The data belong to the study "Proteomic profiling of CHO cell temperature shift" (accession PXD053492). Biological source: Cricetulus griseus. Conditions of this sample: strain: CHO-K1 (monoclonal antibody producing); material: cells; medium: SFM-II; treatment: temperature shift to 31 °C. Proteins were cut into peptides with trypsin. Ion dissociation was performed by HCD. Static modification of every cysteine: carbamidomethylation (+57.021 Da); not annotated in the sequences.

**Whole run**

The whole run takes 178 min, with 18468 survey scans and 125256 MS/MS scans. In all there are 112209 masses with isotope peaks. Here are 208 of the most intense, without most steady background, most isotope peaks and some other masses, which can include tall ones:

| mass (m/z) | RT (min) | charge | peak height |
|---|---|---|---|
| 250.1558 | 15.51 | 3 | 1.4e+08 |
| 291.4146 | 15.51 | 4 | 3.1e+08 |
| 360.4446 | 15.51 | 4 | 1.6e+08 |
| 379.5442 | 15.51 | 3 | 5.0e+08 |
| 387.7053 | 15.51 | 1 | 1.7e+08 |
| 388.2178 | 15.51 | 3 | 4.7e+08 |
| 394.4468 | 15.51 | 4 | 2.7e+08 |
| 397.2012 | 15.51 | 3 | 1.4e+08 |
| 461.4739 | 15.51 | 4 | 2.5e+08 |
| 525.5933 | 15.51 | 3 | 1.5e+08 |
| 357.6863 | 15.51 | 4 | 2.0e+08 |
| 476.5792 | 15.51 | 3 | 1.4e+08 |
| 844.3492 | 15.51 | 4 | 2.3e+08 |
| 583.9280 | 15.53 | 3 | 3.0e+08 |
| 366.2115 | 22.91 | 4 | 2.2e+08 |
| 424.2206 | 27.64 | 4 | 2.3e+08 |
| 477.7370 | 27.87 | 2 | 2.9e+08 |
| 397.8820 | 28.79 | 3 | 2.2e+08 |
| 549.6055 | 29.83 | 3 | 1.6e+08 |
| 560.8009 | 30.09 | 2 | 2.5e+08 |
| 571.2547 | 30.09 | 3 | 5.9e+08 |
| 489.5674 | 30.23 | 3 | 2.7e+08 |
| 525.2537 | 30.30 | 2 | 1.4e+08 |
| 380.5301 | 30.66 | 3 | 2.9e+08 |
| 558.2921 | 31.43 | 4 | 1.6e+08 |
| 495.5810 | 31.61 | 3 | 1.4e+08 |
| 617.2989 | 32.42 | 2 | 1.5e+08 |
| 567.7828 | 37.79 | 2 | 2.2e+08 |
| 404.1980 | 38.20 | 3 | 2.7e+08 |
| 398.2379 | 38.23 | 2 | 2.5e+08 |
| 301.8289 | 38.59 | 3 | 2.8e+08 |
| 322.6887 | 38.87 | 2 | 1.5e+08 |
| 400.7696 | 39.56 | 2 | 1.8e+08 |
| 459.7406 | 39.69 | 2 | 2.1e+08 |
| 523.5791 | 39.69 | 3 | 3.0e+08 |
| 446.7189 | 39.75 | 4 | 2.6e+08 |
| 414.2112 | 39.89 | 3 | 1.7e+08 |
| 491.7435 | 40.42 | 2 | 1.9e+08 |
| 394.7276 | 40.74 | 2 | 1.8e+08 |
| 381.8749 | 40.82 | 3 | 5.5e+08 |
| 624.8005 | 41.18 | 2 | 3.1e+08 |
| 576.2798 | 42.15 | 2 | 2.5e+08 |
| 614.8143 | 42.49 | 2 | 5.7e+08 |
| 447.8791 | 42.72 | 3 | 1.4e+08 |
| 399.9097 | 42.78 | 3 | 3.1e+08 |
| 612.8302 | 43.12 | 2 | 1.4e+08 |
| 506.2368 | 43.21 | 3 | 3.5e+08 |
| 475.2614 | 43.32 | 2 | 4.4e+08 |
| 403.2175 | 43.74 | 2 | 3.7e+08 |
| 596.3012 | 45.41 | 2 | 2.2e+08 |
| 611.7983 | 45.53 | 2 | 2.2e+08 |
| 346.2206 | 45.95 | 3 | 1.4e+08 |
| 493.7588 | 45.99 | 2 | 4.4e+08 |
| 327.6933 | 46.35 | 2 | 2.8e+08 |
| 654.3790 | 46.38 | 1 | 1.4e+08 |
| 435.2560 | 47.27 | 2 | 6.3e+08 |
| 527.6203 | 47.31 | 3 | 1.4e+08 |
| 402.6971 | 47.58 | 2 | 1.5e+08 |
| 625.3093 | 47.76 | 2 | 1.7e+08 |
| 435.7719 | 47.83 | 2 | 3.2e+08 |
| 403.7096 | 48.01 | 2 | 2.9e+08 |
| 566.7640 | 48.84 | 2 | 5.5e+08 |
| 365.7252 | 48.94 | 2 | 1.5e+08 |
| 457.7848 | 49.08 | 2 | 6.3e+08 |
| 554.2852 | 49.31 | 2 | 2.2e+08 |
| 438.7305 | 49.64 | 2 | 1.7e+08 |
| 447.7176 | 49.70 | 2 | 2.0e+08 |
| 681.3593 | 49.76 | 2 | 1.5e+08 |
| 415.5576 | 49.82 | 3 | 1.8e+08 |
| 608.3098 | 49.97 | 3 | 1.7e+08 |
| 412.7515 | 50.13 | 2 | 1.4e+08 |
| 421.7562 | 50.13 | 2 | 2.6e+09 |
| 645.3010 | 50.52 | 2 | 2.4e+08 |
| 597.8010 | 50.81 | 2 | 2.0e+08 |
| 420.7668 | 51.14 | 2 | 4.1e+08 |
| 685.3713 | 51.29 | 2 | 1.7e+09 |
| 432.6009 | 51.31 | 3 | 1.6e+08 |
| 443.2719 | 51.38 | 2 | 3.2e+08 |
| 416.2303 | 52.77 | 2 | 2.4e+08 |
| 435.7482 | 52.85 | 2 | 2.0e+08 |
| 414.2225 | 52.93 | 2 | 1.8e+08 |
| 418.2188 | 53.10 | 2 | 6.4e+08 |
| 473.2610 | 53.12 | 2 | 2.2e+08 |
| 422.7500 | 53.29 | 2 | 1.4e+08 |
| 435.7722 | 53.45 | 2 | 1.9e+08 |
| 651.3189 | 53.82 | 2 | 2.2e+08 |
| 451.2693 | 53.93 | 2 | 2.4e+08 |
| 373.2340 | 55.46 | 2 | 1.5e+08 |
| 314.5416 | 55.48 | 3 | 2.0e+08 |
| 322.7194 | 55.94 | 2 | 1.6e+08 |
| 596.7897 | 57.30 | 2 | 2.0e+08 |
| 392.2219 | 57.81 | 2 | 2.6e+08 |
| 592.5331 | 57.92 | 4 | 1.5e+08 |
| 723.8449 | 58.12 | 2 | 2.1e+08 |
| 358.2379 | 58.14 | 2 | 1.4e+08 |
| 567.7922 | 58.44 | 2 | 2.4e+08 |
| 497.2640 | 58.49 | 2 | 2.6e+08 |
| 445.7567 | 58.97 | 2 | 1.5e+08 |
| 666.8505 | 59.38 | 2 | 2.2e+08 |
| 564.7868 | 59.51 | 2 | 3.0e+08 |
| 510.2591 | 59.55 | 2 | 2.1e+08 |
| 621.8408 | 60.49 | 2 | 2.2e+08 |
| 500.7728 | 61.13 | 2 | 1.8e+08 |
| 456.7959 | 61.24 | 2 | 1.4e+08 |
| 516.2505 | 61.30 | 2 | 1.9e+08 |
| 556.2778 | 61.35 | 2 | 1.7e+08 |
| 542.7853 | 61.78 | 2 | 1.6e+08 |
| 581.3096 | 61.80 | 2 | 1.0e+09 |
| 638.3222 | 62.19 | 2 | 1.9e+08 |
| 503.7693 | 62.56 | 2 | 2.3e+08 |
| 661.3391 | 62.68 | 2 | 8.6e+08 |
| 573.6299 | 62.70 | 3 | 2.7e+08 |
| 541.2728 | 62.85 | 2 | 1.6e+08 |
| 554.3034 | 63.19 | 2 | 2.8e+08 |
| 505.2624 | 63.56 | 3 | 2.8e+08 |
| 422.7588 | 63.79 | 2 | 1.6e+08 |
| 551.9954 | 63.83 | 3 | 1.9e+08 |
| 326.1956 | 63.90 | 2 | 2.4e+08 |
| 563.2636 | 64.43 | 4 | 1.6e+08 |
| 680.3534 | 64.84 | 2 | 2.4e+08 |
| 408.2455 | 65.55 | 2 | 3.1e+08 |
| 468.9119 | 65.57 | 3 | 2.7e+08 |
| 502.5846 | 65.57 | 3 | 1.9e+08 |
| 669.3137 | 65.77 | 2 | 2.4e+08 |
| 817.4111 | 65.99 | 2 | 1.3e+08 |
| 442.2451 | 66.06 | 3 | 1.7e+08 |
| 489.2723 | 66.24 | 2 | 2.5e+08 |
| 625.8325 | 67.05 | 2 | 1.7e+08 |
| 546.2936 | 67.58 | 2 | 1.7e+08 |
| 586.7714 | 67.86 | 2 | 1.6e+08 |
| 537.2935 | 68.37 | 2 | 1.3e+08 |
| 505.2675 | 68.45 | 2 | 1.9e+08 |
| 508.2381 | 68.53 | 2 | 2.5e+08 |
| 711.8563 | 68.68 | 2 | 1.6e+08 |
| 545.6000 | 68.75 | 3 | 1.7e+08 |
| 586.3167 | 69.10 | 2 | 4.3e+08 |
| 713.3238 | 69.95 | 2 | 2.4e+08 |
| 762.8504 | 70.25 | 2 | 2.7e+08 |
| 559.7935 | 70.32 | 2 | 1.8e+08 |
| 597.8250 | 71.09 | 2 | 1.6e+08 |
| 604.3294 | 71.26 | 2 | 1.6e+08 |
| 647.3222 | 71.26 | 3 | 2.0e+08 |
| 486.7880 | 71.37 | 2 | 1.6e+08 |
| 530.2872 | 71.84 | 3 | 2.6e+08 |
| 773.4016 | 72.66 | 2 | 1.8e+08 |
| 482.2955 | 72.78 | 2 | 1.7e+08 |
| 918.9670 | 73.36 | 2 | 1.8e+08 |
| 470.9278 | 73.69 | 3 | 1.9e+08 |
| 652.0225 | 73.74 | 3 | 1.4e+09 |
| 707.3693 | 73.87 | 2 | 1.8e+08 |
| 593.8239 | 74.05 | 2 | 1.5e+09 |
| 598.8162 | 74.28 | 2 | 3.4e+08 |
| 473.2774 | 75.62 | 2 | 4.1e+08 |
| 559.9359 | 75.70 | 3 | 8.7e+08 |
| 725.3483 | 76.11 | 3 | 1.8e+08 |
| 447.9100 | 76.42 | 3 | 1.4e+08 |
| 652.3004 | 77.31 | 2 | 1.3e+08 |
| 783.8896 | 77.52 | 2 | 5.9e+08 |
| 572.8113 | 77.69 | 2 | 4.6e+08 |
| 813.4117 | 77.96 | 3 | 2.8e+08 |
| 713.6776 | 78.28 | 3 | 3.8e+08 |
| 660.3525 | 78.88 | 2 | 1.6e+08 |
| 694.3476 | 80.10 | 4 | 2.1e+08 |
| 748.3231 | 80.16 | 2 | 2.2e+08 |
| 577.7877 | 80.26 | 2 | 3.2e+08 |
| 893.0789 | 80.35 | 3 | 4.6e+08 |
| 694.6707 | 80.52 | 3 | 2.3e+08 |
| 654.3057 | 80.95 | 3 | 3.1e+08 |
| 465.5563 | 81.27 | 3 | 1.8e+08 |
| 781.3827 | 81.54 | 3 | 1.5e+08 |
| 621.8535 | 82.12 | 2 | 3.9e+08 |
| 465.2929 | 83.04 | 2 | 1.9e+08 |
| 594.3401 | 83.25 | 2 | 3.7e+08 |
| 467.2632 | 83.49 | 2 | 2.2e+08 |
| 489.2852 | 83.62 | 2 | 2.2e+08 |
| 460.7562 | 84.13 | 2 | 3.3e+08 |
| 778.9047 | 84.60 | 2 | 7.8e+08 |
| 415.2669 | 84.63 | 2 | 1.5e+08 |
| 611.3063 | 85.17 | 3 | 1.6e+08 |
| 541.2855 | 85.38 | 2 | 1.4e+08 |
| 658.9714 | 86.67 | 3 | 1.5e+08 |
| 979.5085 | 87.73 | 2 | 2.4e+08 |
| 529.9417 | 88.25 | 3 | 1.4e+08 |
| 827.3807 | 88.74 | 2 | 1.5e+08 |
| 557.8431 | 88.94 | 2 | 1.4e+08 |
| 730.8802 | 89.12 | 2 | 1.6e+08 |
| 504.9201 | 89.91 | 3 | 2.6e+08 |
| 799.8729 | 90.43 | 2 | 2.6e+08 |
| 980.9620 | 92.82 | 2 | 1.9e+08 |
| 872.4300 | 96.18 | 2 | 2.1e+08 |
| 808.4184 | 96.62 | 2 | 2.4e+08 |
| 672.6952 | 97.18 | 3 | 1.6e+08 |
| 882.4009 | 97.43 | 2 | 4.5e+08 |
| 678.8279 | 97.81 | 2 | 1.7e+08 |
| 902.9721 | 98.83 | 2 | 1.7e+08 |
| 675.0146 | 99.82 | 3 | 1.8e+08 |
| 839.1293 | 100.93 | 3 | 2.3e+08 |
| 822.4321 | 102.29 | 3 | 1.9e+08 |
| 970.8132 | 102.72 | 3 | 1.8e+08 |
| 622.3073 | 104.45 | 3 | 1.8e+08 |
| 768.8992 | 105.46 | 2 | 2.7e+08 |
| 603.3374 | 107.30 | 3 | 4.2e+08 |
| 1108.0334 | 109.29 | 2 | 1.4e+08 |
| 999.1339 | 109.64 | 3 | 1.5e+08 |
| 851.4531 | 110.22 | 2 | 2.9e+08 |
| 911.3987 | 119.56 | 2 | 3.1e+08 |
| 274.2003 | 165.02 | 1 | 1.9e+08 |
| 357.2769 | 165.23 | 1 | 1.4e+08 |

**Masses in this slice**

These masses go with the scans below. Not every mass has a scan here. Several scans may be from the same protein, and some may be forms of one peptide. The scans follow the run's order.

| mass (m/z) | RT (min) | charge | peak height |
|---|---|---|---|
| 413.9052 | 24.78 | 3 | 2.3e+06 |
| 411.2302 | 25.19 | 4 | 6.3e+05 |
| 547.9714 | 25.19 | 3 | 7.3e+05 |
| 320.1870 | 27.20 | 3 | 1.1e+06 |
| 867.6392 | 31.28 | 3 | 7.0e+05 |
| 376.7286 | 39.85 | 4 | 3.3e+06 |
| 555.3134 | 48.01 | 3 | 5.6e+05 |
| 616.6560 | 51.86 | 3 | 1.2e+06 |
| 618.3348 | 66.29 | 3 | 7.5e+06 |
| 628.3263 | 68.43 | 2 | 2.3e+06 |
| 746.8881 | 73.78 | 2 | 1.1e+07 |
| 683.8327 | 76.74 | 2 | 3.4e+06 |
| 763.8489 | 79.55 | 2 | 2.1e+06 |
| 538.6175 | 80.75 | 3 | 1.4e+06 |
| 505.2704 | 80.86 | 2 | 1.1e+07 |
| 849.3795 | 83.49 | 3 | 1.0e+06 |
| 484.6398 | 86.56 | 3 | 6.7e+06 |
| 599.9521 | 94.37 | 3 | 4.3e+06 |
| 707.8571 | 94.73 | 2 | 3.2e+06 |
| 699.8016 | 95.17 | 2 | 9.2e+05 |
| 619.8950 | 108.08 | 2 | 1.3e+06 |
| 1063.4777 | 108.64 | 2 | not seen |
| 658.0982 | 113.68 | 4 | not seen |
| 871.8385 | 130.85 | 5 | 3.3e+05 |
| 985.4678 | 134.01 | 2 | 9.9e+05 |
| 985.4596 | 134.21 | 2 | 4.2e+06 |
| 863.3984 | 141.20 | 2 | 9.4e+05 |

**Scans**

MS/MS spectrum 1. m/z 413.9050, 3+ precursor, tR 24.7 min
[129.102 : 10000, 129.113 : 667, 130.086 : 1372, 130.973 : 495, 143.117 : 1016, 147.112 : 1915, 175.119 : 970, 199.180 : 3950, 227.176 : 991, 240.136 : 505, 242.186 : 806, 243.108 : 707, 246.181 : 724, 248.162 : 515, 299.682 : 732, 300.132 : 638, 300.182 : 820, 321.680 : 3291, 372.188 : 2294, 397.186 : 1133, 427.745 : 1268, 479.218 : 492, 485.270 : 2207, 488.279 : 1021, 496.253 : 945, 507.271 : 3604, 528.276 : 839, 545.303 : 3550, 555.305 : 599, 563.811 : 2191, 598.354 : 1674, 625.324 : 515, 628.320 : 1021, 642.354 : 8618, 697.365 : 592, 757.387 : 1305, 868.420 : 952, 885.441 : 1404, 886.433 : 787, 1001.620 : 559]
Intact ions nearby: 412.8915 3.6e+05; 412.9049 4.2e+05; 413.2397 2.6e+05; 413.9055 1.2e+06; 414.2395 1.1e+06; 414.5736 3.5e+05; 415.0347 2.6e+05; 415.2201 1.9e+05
Peak annotations: y1 at 147.112, y2 at 246.181, y4 at 488.279, y5 at 545.303, y6 at 642.354, y6^2 at 321.680, y7 at 757.387, y8 at 885.441, y9^2 at 507.271, y10^2 at 563.811, b2 at 227.176, b5 at 598.354, b5^2 at 299.682, y1-H2O at 129.102, y1-NH3 at 130.086, y5-NH3 at 528.276, y6-NH3 at 625.324, y8-NH3 at 868.420, y10-NH3^2 at 555.305, a2 at 199.180, internal LK at 242.186, internal NQ at 243.108, internal KQD at 372.188, internal LKQD at 485.270, internal PGNQV at 496.253
Plausible peptides:
1. LLKQDPGNQVK: 99%

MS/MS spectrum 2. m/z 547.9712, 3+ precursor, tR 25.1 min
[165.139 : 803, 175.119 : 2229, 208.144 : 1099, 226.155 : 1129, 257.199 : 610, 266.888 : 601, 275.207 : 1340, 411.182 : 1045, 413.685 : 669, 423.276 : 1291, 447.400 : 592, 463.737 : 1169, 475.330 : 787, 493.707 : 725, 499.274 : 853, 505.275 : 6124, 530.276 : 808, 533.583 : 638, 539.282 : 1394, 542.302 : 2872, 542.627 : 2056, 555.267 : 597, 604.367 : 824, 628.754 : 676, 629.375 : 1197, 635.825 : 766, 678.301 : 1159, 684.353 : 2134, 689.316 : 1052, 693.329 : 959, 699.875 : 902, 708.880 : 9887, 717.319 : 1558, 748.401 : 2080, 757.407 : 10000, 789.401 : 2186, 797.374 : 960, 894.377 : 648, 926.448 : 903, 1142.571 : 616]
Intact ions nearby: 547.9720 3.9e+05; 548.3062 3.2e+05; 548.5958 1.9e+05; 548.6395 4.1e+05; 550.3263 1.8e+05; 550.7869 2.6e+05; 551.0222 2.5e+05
Peak annotations: y2 at 275.207, y4 at 475.330, y5 at 604.367, y7^2 at 423.276, y12^2 at 708.880, y13^2 at 757.407, y13^3 at 505.275, b2 at 226.155, b5 at 539.282, b7 at 797.374, b12^2 at 684.353, b13^2 at 748.401, y2-H2O at 257.199, y12-H2O^2 at 699.875, b2-H2O at 208.144, p-NH3^3 at 542.302
Plausible peptides:
1. KPPTDEELKETVKK: 99%

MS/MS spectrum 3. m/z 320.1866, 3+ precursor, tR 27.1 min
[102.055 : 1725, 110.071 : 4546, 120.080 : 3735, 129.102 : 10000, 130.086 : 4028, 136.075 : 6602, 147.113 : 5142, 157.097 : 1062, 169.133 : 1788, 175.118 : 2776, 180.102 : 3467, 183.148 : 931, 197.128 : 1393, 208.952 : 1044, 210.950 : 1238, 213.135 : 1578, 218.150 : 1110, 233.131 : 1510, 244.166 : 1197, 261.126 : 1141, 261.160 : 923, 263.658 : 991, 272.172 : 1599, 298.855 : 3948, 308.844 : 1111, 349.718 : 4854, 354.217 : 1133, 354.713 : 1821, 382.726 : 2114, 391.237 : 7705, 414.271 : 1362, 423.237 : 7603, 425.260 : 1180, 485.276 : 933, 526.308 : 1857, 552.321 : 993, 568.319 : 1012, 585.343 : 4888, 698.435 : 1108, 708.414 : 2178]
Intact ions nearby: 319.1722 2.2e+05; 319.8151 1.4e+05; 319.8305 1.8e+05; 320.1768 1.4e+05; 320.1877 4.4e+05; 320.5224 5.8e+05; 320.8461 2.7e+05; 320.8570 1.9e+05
Peak annotations: y1 at 147.113, y2 at 218.150, y5 at 585.343, y6 at 698.435, y6^2 at 349.718, y7^2 at 423.237, b2 at 261.126, y1-H2O at 129.102, y1-NH3 at 130.086, y5-NH3 at 568.319, y7-CH4SO^2 at 391.237, b2-CH4SO at 197.128, a2 at 233.131, p-CH4SO^3 at 298.855
Plausible peptides:
1. IM[Oxidation]LNRPAK: 70%
2. IM[Oxidation]INRPAK: 30%
The I/L forms fit the peaks equally well.

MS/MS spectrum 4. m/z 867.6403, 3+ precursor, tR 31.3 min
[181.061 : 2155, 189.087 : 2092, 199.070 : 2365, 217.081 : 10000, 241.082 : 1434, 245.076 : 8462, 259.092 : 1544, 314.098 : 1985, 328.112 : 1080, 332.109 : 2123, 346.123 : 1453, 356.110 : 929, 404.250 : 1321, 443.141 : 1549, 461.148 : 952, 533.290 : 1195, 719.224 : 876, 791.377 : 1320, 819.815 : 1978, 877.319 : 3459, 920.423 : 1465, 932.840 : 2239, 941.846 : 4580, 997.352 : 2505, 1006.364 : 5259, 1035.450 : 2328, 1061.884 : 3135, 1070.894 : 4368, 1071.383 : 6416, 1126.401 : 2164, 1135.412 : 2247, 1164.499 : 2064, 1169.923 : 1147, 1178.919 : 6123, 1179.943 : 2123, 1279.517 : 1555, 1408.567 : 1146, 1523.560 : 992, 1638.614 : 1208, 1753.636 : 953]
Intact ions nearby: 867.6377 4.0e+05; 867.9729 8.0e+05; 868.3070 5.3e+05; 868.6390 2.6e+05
Peak annotations: y3 at 404.250, y4 at 533.290, y6 at 791.377, y7 at 920.423, y8 at 1035.450, y9 at 1164.499, y10 at 1279.517, y11 at 1408.567, y12 at 1523.560, y13 at 1638.614, y13^2 at 819.815, y14 at 1753.636, y14^2 at 877.319, y15^2 at 941.846, y16^2 at 1006.364, y17^2 at 1070.894, y18^2 at 1135.412, y19^2 at 1178.919, b2 at 245.076, b3 at 332.109, b4 at 461.148, b6 at 719.224, y15-H2O^2 at 932.840, y16-H2O^2 at 997.352, y17-H2O^2 at 1061.884, y18-H2O^2 at 1126.401, y19-H2O^2 at 1169.923, b3-H2O at 314.098, b4-H2O at 443.141, a2 at 217.081, internal EE-H2O at 241.082, internal EE at 259.092, internal ESE-H2O at 328.112, internal ESE at 346.123
Plausible peptides:
1. DESEEEEDDDEDEDEEEEKEK: 99%

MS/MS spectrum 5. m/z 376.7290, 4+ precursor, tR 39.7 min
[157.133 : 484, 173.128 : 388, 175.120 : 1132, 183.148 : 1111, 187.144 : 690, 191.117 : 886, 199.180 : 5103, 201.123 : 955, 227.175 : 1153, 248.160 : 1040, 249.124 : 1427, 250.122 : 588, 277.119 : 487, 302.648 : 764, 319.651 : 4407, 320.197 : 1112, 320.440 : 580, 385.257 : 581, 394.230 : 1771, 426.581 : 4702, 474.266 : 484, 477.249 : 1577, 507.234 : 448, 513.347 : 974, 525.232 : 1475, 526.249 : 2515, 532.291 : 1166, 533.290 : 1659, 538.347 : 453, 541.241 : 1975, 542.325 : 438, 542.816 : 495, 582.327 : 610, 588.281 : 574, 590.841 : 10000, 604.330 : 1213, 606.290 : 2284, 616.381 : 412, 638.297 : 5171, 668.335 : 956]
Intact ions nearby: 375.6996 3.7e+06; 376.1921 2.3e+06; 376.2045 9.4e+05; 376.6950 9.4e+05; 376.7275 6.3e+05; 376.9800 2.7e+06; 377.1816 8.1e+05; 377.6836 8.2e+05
Peak annotations: y1 at 175.120, y3 at 385.257, y4 at 513.347, y9^2 at 542.325, y10^2 at 590.841, y10^3 at 394.230, y11^3 at 426.581, b2 at 227.175, y10-NH3^2 at 582.327, a2 at 199.180, internal PTRPTD at 668.335
Plausible peptides:
1. ILPPTRPTDKPLR: 98%

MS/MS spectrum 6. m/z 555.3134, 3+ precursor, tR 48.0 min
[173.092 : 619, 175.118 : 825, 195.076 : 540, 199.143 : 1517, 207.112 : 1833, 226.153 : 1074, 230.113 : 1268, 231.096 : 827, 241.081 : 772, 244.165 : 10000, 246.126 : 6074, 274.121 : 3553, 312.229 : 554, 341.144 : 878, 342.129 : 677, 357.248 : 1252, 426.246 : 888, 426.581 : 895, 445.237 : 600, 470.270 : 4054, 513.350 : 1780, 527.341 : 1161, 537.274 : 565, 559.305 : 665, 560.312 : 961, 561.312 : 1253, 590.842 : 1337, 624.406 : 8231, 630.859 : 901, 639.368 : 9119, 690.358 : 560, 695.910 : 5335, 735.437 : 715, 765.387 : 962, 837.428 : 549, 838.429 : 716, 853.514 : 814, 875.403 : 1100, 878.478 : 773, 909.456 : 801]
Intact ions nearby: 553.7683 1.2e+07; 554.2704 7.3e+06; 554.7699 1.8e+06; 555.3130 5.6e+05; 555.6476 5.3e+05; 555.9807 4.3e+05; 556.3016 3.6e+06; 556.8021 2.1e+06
Against scan 5, this peptide measures about 160.03 Da heavier. Recurring here: scan 5's y1, y4, y10^2 and y11^3.
Peak annotations: y1 at 175.118, y4 at 513.350, y10^2 at 590.842, y11^2 at 639.368, y11^3 at 426.581, y12^2 at 695.910, b2 at 274.121, y11-NH3^2 at 630.859, a2 at 246.126
Plausible peptides:
1. CILPPTRPTDKPLR: 90%

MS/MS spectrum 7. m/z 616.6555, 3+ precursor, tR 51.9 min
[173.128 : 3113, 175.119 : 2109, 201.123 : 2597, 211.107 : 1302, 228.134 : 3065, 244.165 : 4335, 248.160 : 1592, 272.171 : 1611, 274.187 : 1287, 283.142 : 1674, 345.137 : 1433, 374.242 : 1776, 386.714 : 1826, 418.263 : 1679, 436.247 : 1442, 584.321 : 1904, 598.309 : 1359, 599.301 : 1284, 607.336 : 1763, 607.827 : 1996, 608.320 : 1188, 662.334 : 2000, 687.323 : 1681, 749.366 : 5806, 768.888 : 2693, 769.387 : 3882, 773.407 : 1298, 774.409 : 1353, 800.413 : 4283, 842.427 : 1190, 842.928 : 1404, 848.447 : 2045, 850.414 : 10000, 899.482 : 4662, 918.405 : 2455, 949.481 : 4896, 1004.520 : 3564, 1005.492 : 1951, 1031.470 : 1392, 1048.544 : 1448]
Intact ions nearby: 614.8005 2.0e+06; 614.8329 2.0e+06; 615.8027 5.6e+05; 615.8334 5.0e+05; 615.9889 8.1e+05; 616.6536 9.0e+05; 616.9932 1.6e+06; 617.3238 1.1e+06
Peak annotations: y2 at 248.160, y4 at 418.263, y6 at 662.334, y7 at 749.366, y8 at 850.414, y9 at 949.481, y10 at 1048.544, b2 at 228.134, b6 at 687.323, b7 at 800.413, b8 at 899.482, y4-NH3^2 at 201.123, b2-NH3 at 211.107, b16-H2O^2 at 842.427, internal QES at 345.137, b16-H2O^2 isotope at 842.928
Plausible peptides:
1. VQESKDIVVTSEDGITK: 99%

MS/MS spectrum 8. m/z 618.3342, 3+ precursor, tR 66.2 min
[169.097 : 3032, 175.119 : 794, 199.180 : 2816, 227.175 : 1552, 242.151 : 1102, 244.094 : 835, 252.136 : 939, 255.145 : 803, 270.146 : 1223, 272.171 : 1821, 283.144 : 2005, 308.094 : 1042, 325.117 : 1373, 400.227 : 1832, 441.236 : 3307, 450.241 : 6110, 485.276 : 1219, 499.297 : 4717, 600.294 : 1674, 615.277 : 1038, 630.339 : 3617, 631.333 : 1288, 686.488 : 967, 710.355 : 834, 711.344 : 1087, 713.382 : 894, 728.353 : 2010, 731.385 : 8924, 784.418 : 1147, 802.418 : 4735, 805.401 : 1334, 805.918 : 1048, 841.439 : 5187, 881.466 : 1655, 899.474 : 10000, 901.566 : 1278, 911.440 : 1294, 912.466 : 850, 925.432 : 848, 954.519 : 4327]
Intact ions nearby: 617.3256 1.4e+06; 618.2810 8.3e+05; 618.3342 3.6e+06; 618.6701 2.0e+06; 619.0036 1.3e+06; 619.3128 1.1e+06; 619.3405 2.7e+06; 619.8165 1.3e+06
Peak annotations: y1 at 175.119, y2 at 272.171, y3 at 400.227, y4 at 499.297, y5 at 630.339, y6 at 731.385, y7 at 802.418, y8 at 899.474, y8^2 at 450.241, b2 at 227.175, b6 at 713.382, b8 at 841.439, b9 at 954.519, y2-NH3 at 255.145, y7-H2O at 784.418, y8-H2O at 881.466, y8-H2O^2 at 441.236, y15-NH3^2 at 805.401, a2 at 199.180, internal PA at 169.097, internal LQ at 242.151, internal QD at 244.094, internal PAT-H2O at 252.136, internal PAT at 270.146
Plausible peptides:
1. ILQDKDGALPATMVQPR: 99%

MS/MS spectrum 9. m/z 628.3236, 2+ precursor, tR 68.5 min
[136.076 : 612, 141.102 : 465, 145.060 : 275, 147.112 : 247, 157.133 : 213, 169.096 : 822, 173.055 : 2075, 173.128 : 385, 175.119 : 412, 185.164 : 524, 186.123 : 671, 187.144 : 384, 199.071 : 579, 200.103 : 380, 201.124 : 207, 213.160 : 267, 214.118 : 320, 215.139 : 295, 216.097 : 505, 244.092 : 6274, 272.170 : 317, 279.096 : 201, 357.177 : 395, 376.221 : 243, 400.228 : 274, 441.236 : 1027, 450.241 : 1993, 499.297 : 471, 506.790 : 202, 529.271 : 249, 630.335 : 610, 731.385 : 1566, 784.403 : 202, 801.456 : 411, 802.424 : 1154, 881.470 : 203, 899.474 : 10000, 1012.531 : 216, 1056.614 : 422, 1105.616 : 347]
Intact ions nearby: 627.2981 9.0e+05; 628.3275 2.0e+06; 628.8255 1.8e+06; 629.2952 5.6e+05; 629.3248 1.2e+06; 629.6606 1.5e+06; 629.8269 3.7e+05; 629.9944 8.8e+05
Relative to scan 8, the neutral mass is about 597.35 Da lighter. The peaks in common include that scan's y2, y3, y4, y5, y6, y7, y8 and y8^2. Shifted by that mass: that scan's b8 to 244.092 (b3 here), b9 to 357.177 (b4 here).
Peak annotations: y1 at 175.119, y2 at 272.170, y3 at 400.228, y4 at 499.297, y5 at 630.335, y6 at 731.385, y7 at 802.424, y8 at 899.474, y8^2 at 450.241, b2 at 173.055, b3 at 244.092, b4 at 357.177, y8-H2O at 881.470, y8-H2O^2 at 441.236, a2 at 145.060, a3 at 216.097, internal PA-CO at 141.102, internal PA at 169.096
Plausible peptides:
1. DGALPATMVQPR: 99%

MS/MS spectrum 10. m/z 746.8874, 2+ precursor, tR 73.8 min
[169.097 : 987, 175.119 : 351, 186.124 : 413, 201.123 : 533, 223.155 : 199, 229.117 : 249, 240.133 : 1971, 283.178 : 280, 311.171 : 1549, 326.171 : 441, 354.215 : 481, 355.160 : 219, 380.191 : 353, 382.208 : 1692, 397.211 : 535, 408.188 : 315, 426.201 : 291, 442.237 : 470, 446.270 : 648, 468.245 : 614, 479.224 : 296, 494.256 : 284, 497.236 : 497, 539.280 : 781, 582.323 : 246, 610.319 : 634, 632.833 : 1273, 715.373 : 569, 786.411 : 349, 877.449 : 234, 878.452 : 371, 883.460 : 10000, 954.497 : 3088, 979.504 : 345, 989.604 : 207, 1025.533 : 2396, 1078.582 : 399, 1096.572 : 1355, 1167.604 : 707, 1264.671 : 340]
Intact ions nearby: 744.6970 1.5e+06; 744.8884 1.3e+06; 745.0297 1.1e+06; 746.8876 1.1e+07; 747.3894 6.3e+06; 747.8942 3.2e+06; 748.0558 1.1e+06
Peak annotations: y1 at 175.119, y4 at 446.270, y7 at 715.373, y8 at 786.411, y9 at 883.460, y9^2 at 442.237, y10 at 954.497, y11 at 1025.533, y12 at 1096.572, y13 at 1167.604, y14 at 1264.671, y14^2 at 632.833, b2 at 229.117, b3 at 326.171, b4 at 397.211, b5 at 468.245, b6 at 539.280, b7 at 610.319, a2 at 201.123, a7 at 582.323, internal PA at 169.097, internal PAA at 240.133, internal PAAA at 311.171, internal PAAAA at 382.208
Plausible peptides:
1. DLPAAAAPAGPDSLAR: 99%

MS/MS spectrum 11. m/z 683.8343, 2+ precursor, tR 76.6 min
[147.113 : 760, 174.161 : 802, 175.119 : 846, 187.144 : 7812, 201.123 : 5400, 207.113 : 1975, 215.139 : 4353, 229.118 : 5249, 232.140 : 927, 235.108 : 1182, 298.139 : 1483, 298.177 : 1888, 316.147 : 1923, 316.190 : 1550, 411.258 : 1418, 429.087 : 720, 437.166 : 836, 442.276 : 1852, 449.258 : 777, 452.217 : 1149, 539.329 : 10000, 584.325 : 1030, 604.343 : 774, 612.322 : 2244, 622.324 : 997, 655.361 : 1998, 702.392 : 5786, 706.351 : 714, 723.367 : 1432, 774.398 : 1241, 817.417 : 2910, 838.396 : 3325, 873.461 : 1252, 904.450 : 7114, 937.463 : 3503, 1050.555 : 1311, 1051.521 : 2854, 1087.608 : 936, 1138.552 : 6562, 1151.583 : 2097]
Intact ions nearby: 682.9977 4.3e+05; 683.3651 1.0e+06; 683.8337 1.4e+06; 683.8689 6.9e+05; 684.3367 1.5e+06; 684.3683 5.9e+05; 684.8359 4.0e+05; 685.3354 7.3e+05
Peak annotations: y1 at 175.119, y2 at 232.140, y4 at 442.276, y5 at 539.329, y6 at 702.392, y7 at 817.417, y8 at 904.450, y9 at 1051.521, y10 at 1138.552, b2 at 229.118, b3 at 316.147, b3-H2O at 298.139, a2 at 201.123, internal SF-CO at 207.113, internal SF at 235.108, internal SFSD at 437.166
Plausible peptides:
1. VESFSDYPPLGR: 99%

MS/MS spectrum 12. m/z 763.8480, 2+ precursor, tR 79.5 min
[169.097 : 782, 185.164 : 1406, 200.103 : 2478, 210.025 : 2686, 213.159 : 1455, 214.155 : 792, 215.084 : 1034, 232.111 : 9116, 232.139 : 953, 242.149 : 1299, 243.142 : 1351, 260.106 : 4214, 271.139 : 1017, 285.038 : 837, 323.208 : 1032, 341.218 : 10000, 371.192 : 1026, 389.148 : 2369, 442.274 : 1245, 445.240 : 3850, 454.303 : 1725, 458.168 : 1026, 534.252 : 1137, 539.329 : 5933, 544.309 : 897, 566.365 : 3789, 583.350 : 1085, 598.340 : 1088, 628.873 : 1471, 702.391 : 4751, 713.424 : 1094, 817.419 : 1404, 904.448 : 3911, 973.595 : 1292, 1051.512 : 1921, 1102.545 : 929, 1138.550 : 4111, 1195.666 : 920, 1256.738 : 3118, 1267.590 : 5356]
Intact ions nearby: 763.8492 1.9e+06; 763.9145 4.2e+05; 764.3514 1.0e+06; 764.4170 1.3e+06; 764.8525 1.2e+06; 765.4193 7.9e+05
Compared with scan 11, the neutral mass is about 160.03 Da heavier. The peaks in common include that scan's y2, y4, y5, y6, y7, y8, y9 and y10. Moved by the same mass: scan 11's b2 to 389.148 (b3 here).
Peak annotations: y2 at 232.139, y4 at 442.274, y5 at 539.329, y6 at 702.391, y7 at 817.419, y8 at 904.448, y9 at 1051.512, y10 at 1138.550, y11 at 1267.590, b2 at 260.106, b3 at 389.148, b4-H2O at 458.168, a2 at 232.111
Plausible peptides:
1. CVESFSDYPPLGR: 99%

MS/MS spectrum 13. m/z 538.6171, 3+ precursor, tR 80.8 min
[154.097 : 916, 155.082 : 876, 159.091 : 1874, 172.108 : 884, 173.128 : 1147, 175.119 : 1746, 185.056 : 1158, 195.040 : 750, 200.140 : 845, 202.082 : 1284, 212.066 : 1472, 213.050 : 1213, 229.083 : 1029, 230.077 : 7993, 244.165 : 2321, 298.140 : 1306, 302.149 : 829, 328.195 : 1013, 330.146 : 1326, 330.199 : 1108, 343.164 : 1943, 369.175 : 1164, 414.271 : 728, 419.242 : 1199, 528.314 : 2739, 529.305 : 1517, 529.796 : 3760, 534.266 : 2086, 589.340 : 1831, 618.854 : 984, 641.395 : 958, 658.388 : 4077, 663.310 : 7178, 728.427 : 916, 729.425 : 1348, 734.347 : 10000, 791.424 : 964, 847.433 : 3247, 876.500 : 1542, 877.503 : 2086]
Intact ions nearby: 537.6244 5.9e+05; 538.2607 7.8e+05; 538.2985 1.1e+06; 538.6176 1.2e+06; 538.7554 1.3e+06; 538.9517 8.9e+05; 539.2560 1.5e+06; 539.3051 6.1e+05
Peak annotations: y2 at 244.165, y5 at 528.314, y6 at 641.395, y7 at 728.427, b2 at 200.140, immonium W at 159.091
Plausible peptides:
1. AKWEAWNSLGNLPK: 90%

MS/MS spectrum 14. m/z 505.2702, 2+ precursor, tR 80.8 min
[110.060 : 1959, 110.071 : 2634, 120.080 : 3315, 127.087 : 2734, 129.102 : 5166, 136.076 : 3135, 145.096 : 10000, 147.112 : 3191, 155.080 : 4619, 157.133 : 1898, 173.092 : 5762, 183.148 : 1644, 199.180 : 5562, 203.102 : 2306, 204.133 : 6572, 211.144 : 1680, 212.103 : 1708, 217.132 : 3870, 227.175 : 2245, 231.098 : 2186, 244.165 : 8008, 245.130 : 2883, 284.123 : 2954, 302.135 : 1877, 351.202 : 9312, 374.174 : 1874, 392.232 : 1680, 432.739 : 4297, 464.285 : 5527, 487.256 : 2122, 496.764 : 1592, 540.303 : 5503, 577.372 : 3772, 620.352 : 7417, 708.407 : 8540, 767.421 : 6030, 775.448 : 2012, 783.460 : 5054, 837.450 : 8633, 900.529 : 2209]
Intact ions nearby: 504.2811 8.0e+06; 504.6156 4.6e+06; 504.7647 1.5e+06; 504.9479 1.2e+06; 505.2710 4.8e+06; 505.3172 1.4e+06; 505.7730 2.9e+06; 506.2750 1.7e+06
Peak annotations: y1 at 147.112, y2 at 204.133, y3 at 351.202, y4 at 464.285, y5 at 577.372, y6 at 708.407, y7 at 837.450, b2 at 173.092, b3 at 302.135, y1-H2O at 129.102, b2-H2O at 155.080, b3-H2O at 284.123, a2 at 145.096, p-NH3^2 at 496.764, internal LL-CO at 199.180, internal TE-CO at 203.102, internal LL at 227.175, internal TE at 231.098, internal ML at 245.130, internal EML at 374.174, internal EMLL at 487.256, immonium F at 120.080
Plausible peptides:
1. ATEMLLFGK: 99%

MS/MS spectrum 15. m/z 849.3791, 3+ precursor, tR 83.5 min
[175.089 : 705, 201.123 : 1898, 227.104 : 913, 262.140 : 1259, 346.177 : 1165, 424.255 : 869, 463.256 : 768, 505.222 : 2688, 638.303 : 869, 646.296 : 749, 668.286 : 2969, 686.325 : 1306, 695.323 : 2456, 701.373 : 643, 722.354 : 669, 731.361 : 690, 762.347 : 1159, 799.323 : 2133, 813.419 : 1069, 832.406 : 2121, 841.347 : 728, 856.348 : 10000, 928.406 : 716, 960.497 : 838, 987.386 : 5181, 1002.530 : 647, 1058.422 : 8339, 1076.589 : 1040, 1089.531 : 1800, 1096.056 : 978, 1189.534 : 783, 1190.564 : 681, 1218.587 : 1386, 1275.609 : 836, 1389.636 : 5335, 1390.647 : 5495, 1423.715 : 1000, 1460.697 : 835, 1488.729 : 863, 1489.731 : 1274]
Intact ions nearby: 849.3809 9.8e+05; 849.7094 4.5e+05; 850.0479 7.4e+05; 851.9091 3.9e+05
Peak annotations: y2 at 262.140, y4 at 505.222, y5 at 668.286, y6 at 799.323, y7 at 856.348, y8 at 987.386, y9 at 1058.422, b2 at 201.123, b4 at 463.256, b7 at 813.419, b8 at 960.497, b9 at 1089.531, b10 at 1218.587, b11 at 1275.609, b11^2 at 638.303, b13 at 1389.636, b13^2 at 695.323, b14 at 1488.729, b3-H2O at 346.177, b13-H2O^2 at 686.325, b13 isotope at 1390.647, b14 isotope at 1489.731
Plausible peptides:
1. VTYVVHNFEEGGGVAMGMYNEDK: 99%

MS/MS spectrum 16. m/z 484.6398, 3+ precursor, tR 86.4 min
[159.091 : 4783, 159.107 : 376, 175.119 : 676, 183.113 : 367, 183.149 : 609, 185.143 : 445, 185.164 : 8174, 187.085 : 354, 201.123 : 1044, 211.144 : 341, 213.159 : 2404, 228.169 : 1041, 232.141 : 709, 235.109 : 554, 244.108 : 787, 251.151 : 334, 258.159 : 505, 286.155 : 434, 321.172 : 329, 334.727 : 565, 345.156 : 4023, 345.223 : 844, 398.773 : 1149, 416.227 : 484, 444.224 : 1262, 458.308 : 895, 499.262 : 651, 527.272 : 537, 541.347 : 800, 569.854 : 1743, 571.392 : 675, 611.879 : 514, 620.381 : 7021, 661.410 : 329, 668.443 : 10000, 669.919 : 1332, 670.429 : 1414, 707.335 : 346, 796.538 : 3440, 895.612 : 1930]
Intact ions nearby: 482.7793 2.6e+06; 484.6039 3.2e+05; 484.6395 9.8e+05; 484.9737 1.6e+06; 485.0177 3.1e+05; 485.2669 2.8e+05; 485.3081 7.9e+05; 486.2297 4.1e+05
Peak annotations: y1 at 175.119, y2 at 232.141, y3 at 345.223, y4 at 458.308, y5 at 571.392, y6 at 668.443, y6^2 at 334.727, y7 at 796.538, y7^2 at 398.773, y8 at 895.612, y9^2 at 541.347, y10^2 at 569.854, y11^2 at 620.381, y12^2 at 669.919, b2 at 213.159, y12-NH3^2 at 661.410, a2 at 185.164, internal VT-H2O at 183.113, internal PI-CO at 183.149, internal VT at 201.123, internal PI at 211.144, internal VK at 228.169, internal GW at 244.108, internal WV-CO at 258.159, internal WV at 286.155, internal TGW at 345.156, internal VTGW at 444.224, immonium W at 159.091
Plausible peptides:
1. LVTGWVKPIIIGR: 99%

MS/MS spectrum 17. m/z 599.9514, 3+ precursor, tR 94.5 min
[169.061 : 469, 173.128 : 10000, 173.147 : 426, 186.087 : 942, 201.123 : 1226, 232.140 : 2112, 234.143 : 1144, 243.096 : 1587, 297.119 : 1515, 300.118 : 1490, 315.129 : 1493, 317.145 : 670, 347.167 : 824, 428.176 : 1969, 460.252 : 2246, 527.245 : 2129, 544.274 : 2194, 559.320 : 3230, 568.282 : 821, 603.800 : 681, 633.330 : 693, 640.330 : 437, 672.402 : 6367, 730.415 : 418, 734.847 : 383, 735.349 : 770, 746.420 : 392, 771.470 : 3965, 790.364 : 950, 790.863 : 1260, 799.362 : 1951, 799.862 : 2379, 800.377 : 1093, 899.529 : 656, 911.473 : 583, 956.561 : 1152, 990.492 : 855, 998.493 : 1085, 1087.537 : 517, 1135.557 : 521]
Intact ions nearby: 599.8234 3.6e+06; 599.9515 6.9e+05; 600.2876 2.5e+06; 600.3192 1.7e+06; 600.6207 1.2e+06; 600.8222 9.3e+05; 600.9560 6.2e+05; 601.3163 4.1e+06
Peak annotations: y2 at 234.143, y8 at 911.473, y9 at 998.493, y10 at 1135.557, y10^2 at 568.282, y11^2 at 603.800, y13^2 at 734.847, y14^2 at 799.362, b2 at 201.123, y14-H2O^2 at 790.364, y14-NH3^2 at 790.863, a2 at 173.128, y14^2 isotope at 799.862
Plausible peptides:
1. SIEDFAHSSFQMALSK: 90%

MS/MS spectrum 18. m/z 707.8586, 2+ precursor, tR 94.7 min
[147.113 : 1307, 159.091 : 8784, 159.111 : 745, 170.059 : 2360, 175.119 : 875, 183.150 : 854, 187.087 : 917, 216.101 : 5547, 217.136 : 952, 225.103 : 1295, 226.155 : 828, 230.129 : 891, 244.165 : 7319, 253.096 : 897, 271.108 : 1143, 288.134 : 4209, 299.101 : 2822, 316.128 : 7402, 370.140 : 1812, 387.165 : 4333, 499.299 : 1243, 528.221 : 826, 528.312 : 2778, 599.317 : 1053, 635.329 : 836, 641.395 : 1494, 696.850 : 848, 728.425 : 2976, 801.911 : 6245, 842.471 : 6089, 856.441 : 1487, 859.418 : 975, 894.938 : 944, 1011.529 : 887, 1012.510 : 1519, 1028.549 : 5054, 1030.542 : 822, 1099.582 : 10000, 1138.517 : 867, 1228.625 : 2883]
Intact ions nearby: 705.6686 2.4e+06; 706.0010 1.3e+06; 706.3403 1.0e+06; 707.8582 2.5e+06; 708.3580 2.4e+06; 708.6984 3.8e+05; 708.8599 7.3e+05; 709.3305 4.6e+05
Relative to scan 13, the neutral mass is about 199.13 Da lighter. Shared peaks include that scan's y2, y5, y6 and y7.
Peak annotations: y1 at 147.113, y2 at 244.165, y5 at 528.312, y6 at 641.395, y7 at 728.425, y8 at 842.471, y9 at 1028.549, y10 at 1099.582, y11 at 1228.625, b2 at 316.128, b3 at 387.165, y2-H2O at 226.155, y9-NH3 at 1011.529, a2 at 288.134, immonium W at 159.091
Plausible peptides:
1. WEAWNSLGNLPK: 99%

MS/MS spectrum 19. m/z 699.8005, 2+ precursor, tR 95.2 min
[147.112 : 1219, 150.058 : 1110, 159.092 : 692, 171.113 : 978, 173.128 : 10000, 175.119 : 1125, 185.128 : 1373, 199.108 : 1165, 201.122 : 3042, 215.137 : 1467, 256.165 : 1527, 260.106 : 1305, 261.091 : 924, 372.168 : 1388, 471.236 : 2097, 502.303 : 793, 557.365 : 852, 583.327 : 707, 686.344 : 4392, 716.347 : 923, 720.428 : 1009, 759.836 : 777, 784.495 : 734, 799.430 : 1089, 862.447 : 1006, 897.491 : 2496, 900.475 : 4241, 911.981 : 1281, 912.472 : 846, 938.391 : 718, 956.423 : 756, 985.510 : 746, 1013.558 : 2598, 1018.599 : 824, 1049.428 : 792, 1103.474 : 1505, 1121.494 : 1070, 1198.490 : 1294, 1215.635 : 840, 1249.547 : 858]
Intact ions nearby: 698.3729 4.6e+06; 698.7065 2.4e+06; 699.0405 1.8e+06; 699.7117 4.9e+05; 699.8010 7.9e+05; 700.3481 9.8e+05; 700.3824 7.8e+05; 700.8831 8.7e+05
Peak annotations: y1 at 150.058, y10 at 1198.490, b2 at 201.122, b10 at 1121.494, b11 at 1249.547, y2-H2O at 260.106, y2-NH3 at 261.091, b9-H2O at 956.423, b10-H2O at 1103.474, a2 at 173.128
Plausible peptides:
1. SIEDFAHSSFQM: 65%

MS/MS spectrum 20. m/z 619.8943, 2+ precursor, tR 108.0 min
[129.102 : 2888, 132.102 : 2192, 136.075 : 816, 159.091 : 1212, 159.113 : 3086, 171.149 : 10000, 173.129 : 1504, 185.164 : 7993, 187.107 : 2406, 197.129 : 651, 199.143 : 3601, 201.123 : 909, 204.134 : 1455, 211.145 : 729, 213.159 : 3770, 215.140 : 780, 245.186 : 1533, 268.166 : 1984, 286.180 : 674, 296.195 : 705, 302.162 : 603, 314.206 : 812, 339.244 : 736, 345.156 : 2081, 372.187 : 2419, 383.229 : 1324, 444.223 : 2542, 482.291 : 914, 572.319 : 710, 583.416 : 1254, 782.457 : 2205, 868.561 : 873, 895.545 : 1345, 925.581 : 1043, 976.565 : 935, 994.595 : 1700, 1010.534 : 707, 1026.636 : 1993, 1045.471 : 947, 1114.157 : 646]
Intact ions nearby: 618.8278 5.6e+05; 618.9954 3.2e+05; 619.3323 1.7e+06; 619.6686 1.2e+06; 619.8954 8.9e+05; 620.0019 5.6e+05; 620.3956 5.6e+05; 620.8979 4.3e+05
Against scan 16, this peptide measures about 213.12 Da lighter. Shared peaks include that scan's b2. Moved by the same mass: that scan's y3 to 132.102 (y1 here), y4 to 245.186 (y2 here), y7 to 583.416 (y5 here).
Peak annotations: y1 at 132.102, y2 at 245.186, y5 at 583.416, y7 at 868.561, y8 at 925.581, y9 at 1026.636, b2 at 213.159, b3 at 314.206, b9 at 994.595, b3-H2O at 296.195, a2 at 185.164, internal TGW at 345.156, internal VTGW at 444.223, immonium W at 159.091
Plausible peptides:
1. LVTGWVKPIII: 99%

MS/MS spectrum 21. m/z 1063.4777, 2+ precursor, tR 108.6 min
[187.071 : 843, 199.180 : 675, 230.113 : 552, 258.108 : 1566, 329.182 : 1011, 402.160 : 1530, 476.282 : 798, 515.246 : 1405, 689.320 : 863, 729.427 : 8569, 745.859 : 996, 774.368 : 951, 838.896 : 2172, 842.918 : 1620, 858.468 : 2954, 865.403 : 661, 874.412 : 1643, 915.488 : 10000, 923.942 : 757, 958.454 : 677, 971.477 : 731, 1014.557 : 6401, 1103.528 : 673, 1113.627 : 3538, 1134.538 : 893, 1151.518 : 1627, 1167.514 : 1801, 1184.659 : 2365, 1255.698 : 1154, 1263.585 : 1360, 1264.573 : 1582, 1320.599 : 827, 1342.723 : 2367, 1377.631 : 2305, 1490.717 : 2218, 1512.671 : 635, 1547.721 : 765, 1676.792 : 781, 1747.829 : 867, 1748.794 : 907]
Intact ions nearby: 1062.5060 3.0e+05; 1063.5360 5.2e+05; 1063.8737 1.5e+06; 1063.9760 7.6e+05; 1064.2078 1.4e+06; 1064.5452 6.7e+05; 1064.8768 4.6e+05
Peak annotations: y10 at 1151.518, y13 at 1512.671, b5 at 402.160, b6 at 515.246, y14-CH4SO at 1547.721
Plausible peptides:
1. SGDAAIVDM[Oxidation]VPGKPMCVESF: 30%
2. SGDAAIVDMVPGKPM[Oxidation]CVESF: 20%
3. SGDAAIVDMVP[Oxidation]GKPMCVESF: 5%
Too few site-determining ions to place the modification firmly.

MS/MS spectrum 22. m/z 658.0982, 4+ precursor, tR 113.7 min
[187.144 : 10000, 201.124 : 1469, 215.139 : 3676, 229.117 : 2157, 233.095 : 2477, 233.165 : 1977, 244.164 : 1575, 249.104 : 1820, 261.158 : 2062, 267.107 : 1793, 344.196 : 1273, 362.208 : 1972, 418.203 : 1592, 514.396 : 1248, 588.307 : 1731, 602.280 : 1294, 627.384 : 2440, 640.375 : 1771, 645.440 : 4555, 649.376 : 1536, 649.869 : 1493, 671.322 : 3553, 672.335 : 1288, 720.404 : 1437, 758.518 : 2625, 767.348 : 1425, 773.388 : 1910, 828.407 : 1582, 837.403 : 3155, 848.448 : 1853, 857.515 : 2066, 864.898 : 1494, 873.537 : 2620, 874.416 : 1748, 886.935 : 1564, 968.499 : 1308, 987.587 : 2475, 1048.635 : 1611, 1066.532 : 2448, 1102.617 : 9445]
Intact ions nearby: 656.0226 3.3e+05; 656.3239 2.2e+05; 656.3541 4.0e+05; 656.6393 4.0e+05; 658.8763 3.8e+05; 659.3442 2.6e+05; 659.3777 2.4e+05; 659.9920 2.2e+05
Peak annotations: y3 at 418.203, y5 at 588.307, y9 at 1066.532, y10^2 at 602.280, y14^2 at 837.403, y15^2 at 886.935, b7 at 857.515, y14-H2O^2 at 828.407
Plausible peptides:
1. EKLILPYVELDLHSYDLGIENR: 90%

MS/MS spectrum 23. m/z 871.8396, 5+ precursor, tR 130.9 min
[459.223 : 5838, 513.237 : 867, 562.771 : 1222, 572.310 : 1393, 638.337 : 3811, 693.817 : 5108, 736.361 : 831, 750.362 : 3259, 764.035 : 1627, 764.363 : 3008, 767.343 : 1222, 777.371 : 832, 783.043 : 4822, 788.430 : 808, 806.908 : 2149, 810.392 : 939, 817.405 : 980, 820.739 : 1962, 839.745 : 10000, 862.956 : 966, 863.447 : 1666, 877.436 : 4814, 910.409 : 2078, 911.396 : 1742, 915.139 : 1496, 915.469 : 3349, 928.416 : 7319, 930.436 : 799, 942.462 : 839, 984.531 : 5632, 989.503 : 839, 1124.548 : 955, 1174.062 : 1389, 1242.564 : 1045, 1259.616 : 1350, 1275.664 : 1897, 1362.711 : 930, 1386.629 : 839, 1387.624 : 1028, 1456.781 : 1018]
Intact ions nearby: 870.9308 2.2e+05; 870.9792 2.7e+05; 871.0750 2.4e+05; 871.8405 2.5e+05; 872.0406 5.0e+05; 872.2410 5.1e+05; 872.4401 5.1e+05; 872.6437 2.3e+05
Peak annotations: y8 at 984.531, y11 at 1275.664, y11^2 at 638.337, y16^2 at 942.462, y20^3 at 764.035, y21^2 at 1174.062, y21^3 at 783.043, y22^3 at 820.739, y23^3 at 839.745, y24^3 at 877.436, y25^3 at 915.139, b8 at 928.416, b9^2 at 513.237, b10 at 1124.548, b10^2 at 562.771, b12 at 1386.629, b12^2 at 693.817, b13^2 at 750.362, b14^2 at 806.908, b15^2 at 863.447, b8-H2O at 910.409, b8-NH3 at 911.396, internal PVFD at 459.223, internal PVFDL at 572.310, y20^3 isotope at 764.363, y25^3 isotope at 915.469, b12 isotope at 1387.624
Plausible peptides:
1. QAFHEDTVPVFDLLILGIGPDGHTCSLFPGHPLLQEQEK: 90%

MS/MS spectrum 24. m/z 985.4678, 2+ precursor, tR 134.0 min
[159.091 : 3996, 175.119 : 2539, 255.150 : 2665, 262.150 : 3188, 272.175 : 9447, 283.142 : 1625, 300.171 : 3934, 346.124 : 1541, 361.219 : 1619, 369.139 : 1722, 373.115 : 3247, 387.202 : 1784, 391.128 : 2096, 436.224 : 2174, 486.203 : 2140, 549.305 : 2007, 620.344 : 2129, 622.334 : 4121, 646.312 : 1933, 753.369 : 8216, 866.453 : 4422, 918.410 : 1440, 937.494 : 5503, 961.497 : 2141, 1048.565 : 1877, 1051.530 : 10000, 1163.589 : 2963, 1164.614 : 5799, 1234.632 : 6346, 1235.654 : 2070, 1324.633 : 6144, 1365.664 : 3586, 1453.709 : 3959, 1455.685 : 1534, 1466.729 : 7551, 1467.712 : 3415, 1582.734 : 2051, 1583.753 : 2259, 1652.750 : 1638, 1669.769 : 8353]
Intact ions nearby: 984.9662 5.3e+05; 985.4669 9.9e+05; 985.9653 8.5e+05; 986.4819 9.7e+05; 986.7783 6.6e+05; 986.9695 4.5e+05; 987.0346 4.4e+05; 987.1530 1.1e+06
Peak annotations: y1 at 175.119, y2 at 262.150, y3 at 361.219, y5 at 622.334, y6 at 753.369, y7 at 866.453, y8 at 937.494, y9 at 1051.530, y10 at 1164.614, y11 at 1324.633, y12 at 1453.709, y13 at 1582.734, y14 at 1669.769, b2 at 300.171, b3 at 387.202, b7 at 918.410, y14-NH3 at 1652.750, a2 at 272.175, internal SEE at 346.124, immonium W at 159.091
Plausible peptides:
1. WLSEECINAIMNFVSR at M+1: 99%

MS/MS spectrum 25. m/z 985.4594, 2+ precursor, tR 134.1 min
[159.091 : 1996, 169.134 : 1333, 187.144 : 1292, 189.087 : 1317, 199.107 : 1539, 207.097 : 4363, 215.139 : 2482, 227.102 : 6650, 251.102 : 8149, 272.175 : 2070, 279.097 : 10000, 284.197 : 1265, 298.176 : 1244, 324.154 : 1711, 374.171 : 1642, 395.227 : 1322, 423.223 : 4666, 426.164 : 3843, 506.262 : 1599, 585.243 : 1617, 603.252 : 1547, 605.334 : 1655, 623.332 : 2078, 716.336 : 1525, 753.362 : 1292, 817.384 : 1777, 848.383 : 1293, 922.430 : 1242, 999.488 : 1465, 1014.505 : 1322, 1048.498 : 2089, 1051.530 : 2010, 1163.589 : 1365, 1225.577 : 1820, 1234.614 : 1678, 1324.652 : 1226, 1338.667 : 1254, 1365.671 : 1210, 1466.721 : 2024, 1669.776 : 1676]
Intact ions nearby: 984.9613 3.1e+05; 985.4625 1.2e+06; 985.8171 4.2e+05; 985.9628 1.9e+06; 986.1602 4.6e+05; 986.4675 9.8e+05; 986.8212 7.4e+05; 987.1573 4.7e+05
Peak annotations: y6 at 753.362, y9 at 1051.530, y11 at 1324.652, y14 at 1669.776, a2 at 272.175, immonium W at 159.091
Plausible peptides:
1. WLSEECINAIMNFVSR at M+1: 60%

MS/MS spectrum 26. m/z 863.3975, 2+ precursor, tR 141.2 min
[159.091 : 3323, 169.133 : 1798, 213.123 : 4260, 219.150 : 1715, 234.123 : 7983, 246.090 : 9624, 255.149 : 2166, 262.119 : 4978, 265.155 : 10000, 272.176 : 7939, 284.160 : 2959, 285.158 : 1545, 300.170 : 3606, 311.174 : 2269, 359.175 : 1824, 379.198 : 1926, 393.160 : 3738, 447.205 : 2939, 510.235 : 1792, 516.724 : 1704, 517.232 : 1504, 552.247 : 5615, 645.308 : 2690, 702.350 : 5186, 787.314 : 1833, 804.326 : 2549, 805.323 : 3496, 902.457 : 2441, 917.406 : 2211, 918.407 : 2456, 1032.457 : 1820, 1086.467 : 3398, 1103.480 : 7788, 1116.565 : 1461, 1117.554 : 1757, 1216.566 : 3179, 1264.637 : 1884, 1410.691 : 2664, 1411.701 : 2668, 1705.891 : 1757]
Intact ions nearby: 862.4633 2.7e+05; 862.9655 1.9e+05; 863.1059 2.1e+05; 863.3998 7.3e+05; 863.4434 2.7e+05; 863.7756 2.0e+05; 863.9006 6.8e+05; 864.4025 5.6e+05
Peak annotations: y2 at 265.155, y3 at 379.198, y4 at 510.235, b2 at 300.170, b6 at 805.323, b7 at 918.407, b8 at 1032.457, b9 at 1103.480, b10 at 1216.566, b6-H2O at 787.314, b9-NH3 at 1086.467, a2 at 272.176, internal IMN at 359.175, internal MNF at 393.160, immonium W at 159.091
Plausible peptides:
1. WLSEECINAIMNFV: 99%

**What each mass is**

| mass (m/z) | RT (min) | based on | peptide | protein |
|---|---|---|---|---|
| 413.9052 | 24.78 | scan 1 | LLKQDPGNQVK | Enoyl-CoA delta isomerase 2 (A0A061I6T9) |
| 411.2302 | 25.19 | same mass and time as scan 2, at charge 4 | KPPTDEELKETVKK | Protein DEK (A0A8C2LGP8) |
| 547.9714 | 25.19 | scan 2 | KPPTDEELKETVKK | Protein DEK (A0A8C2LGP8) |
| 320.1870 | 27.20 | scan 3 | IM[Oxidation]LNRPAK (I or L uncertain) | Enoyl-CoA delta isomerase 2 (A0A061I6T9) |
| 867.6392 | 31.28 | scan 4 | DESEEEEDDDEDEDEEEEKEK | Protein DEK (A0A8C2LGP8) |
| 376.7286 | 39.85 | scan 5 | ILPPTRPTDKPLR | EEF1A1 |
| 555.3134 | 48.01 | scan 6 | CILPPTRPTDKPLR | EEF1A1 |
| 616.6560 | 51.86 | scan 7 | VQESKDIVVTSEDGITK | Enoyl-CoA delta isomerase 2 (A0A061I6T9) |
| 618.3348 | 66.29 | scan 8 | ILQDKDGALPATMVQPR | Pgls |
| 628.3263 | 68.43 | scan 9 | DGALPATMVQPR | Pgls |
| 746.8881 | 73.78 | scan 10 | DLPAAAAPAGPDSLAR | Pgls |
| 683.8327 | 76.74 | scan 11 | VESFSDYPPLGR | EEF1A1 |
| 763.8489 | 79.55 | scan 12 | CVESFSDYPPLGR | EEF1A1 |
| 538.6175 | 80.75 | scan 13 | AKWEAWNSLGNLPK | Enoyl-CoA delta isomerase 2 (A0A061I6T9) |
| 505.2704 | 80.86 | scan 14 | ATEMLLFGK | Enoyl-CoA delta isomerase 2 (A0A061I6T9) |
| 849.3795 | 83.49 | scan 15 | VTYVVHNFEEGGGVAMGMYNEDK | Idh1 |
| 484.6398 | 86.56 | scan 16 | LVTGWVKPIIIGR | Idh1 |
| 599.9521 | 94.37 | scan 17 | SIEDFAHSSFQMALSK | Idh1 |
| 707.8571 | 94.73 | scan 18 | WEAWNSLGNLPK | Enoyl-CoA delta isomerase 2 (A0A061I6T9) |
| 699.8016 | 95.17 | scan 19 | SIEDFAHSSFQM (uncertain) | Idh1, if the peptide is right |
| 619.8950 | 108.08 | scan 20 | LVTGWVKPIII | Idh1 |
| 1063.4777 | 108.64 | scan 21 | SGDAAIVDM[Oxidation]VPGKPMCVESF (only a guess) | EEF1A1, if the peptide is right |
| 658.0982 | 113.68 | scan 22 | EKLILPYVELDLHSYDLGIENR | Idh1 |
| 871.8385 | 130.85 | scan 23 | QAFHEDTVPVFDLLILGIGPDGHTCSLFPGHPLLQEQEK | Pgls |
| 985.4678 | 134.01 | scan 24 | WLSEECINAIMNFVSR at M+1 | Enoyl-CoA delta isomerase 2 (A0A061I6T9) |
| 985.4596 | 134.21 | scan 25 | WLSEECINAIMNFVSR at M+1 (uncertain) | Enoyl-CoA delta isomerase 2 (A0A061I6T9), if the peptide is right |
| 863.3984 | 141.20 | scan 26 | WLSEECINAIMNFV | Enoyl-CoA delta isomerase 2 (A0A061I6T9) |

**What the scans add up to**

- Scans 1, 3, 7, 13, 14, 18, 24 and 26: 8 peptides of Enoyl-CoA delta isomerase 2 (H671_3g10498, A0A061I6T9). These scans cover residues 101-111, 140-153, 185-209, 344-352 and 423-438 of its 442 residues. Scan 25 may belong here too.
- Scans 2 and 4: 2 peptides of Protein DEK (A0A8C2LGP8). These scans cover residues 30-50 and 319-332 of its 385 residues.
- Scans 5, 6, 11 and 12: 4 peptides of Elongation factor 1-alpha 1 (EEF1A1, P62629). These scans cover residues 234-247 and 411-423 of its 462 residues. Scan 21 may belong here too.
- Scans 8, 9, 10 and 23: 4 peptides of 6-phosphogluconolactonase (Pgls, A0A3L7IEA9). These scans cover residues 57-72, 132-170 and 215-231 of its 257 residues.
- Scans 15, 16, 17, 20 and 22: 5 peptides of Isocitrate dehydrogenase [NADP] (Idh1, G3HU51). These scans cover residues 28-49, 120-132 and 165-203 of its 414 residues. Scan 19 may belong here too.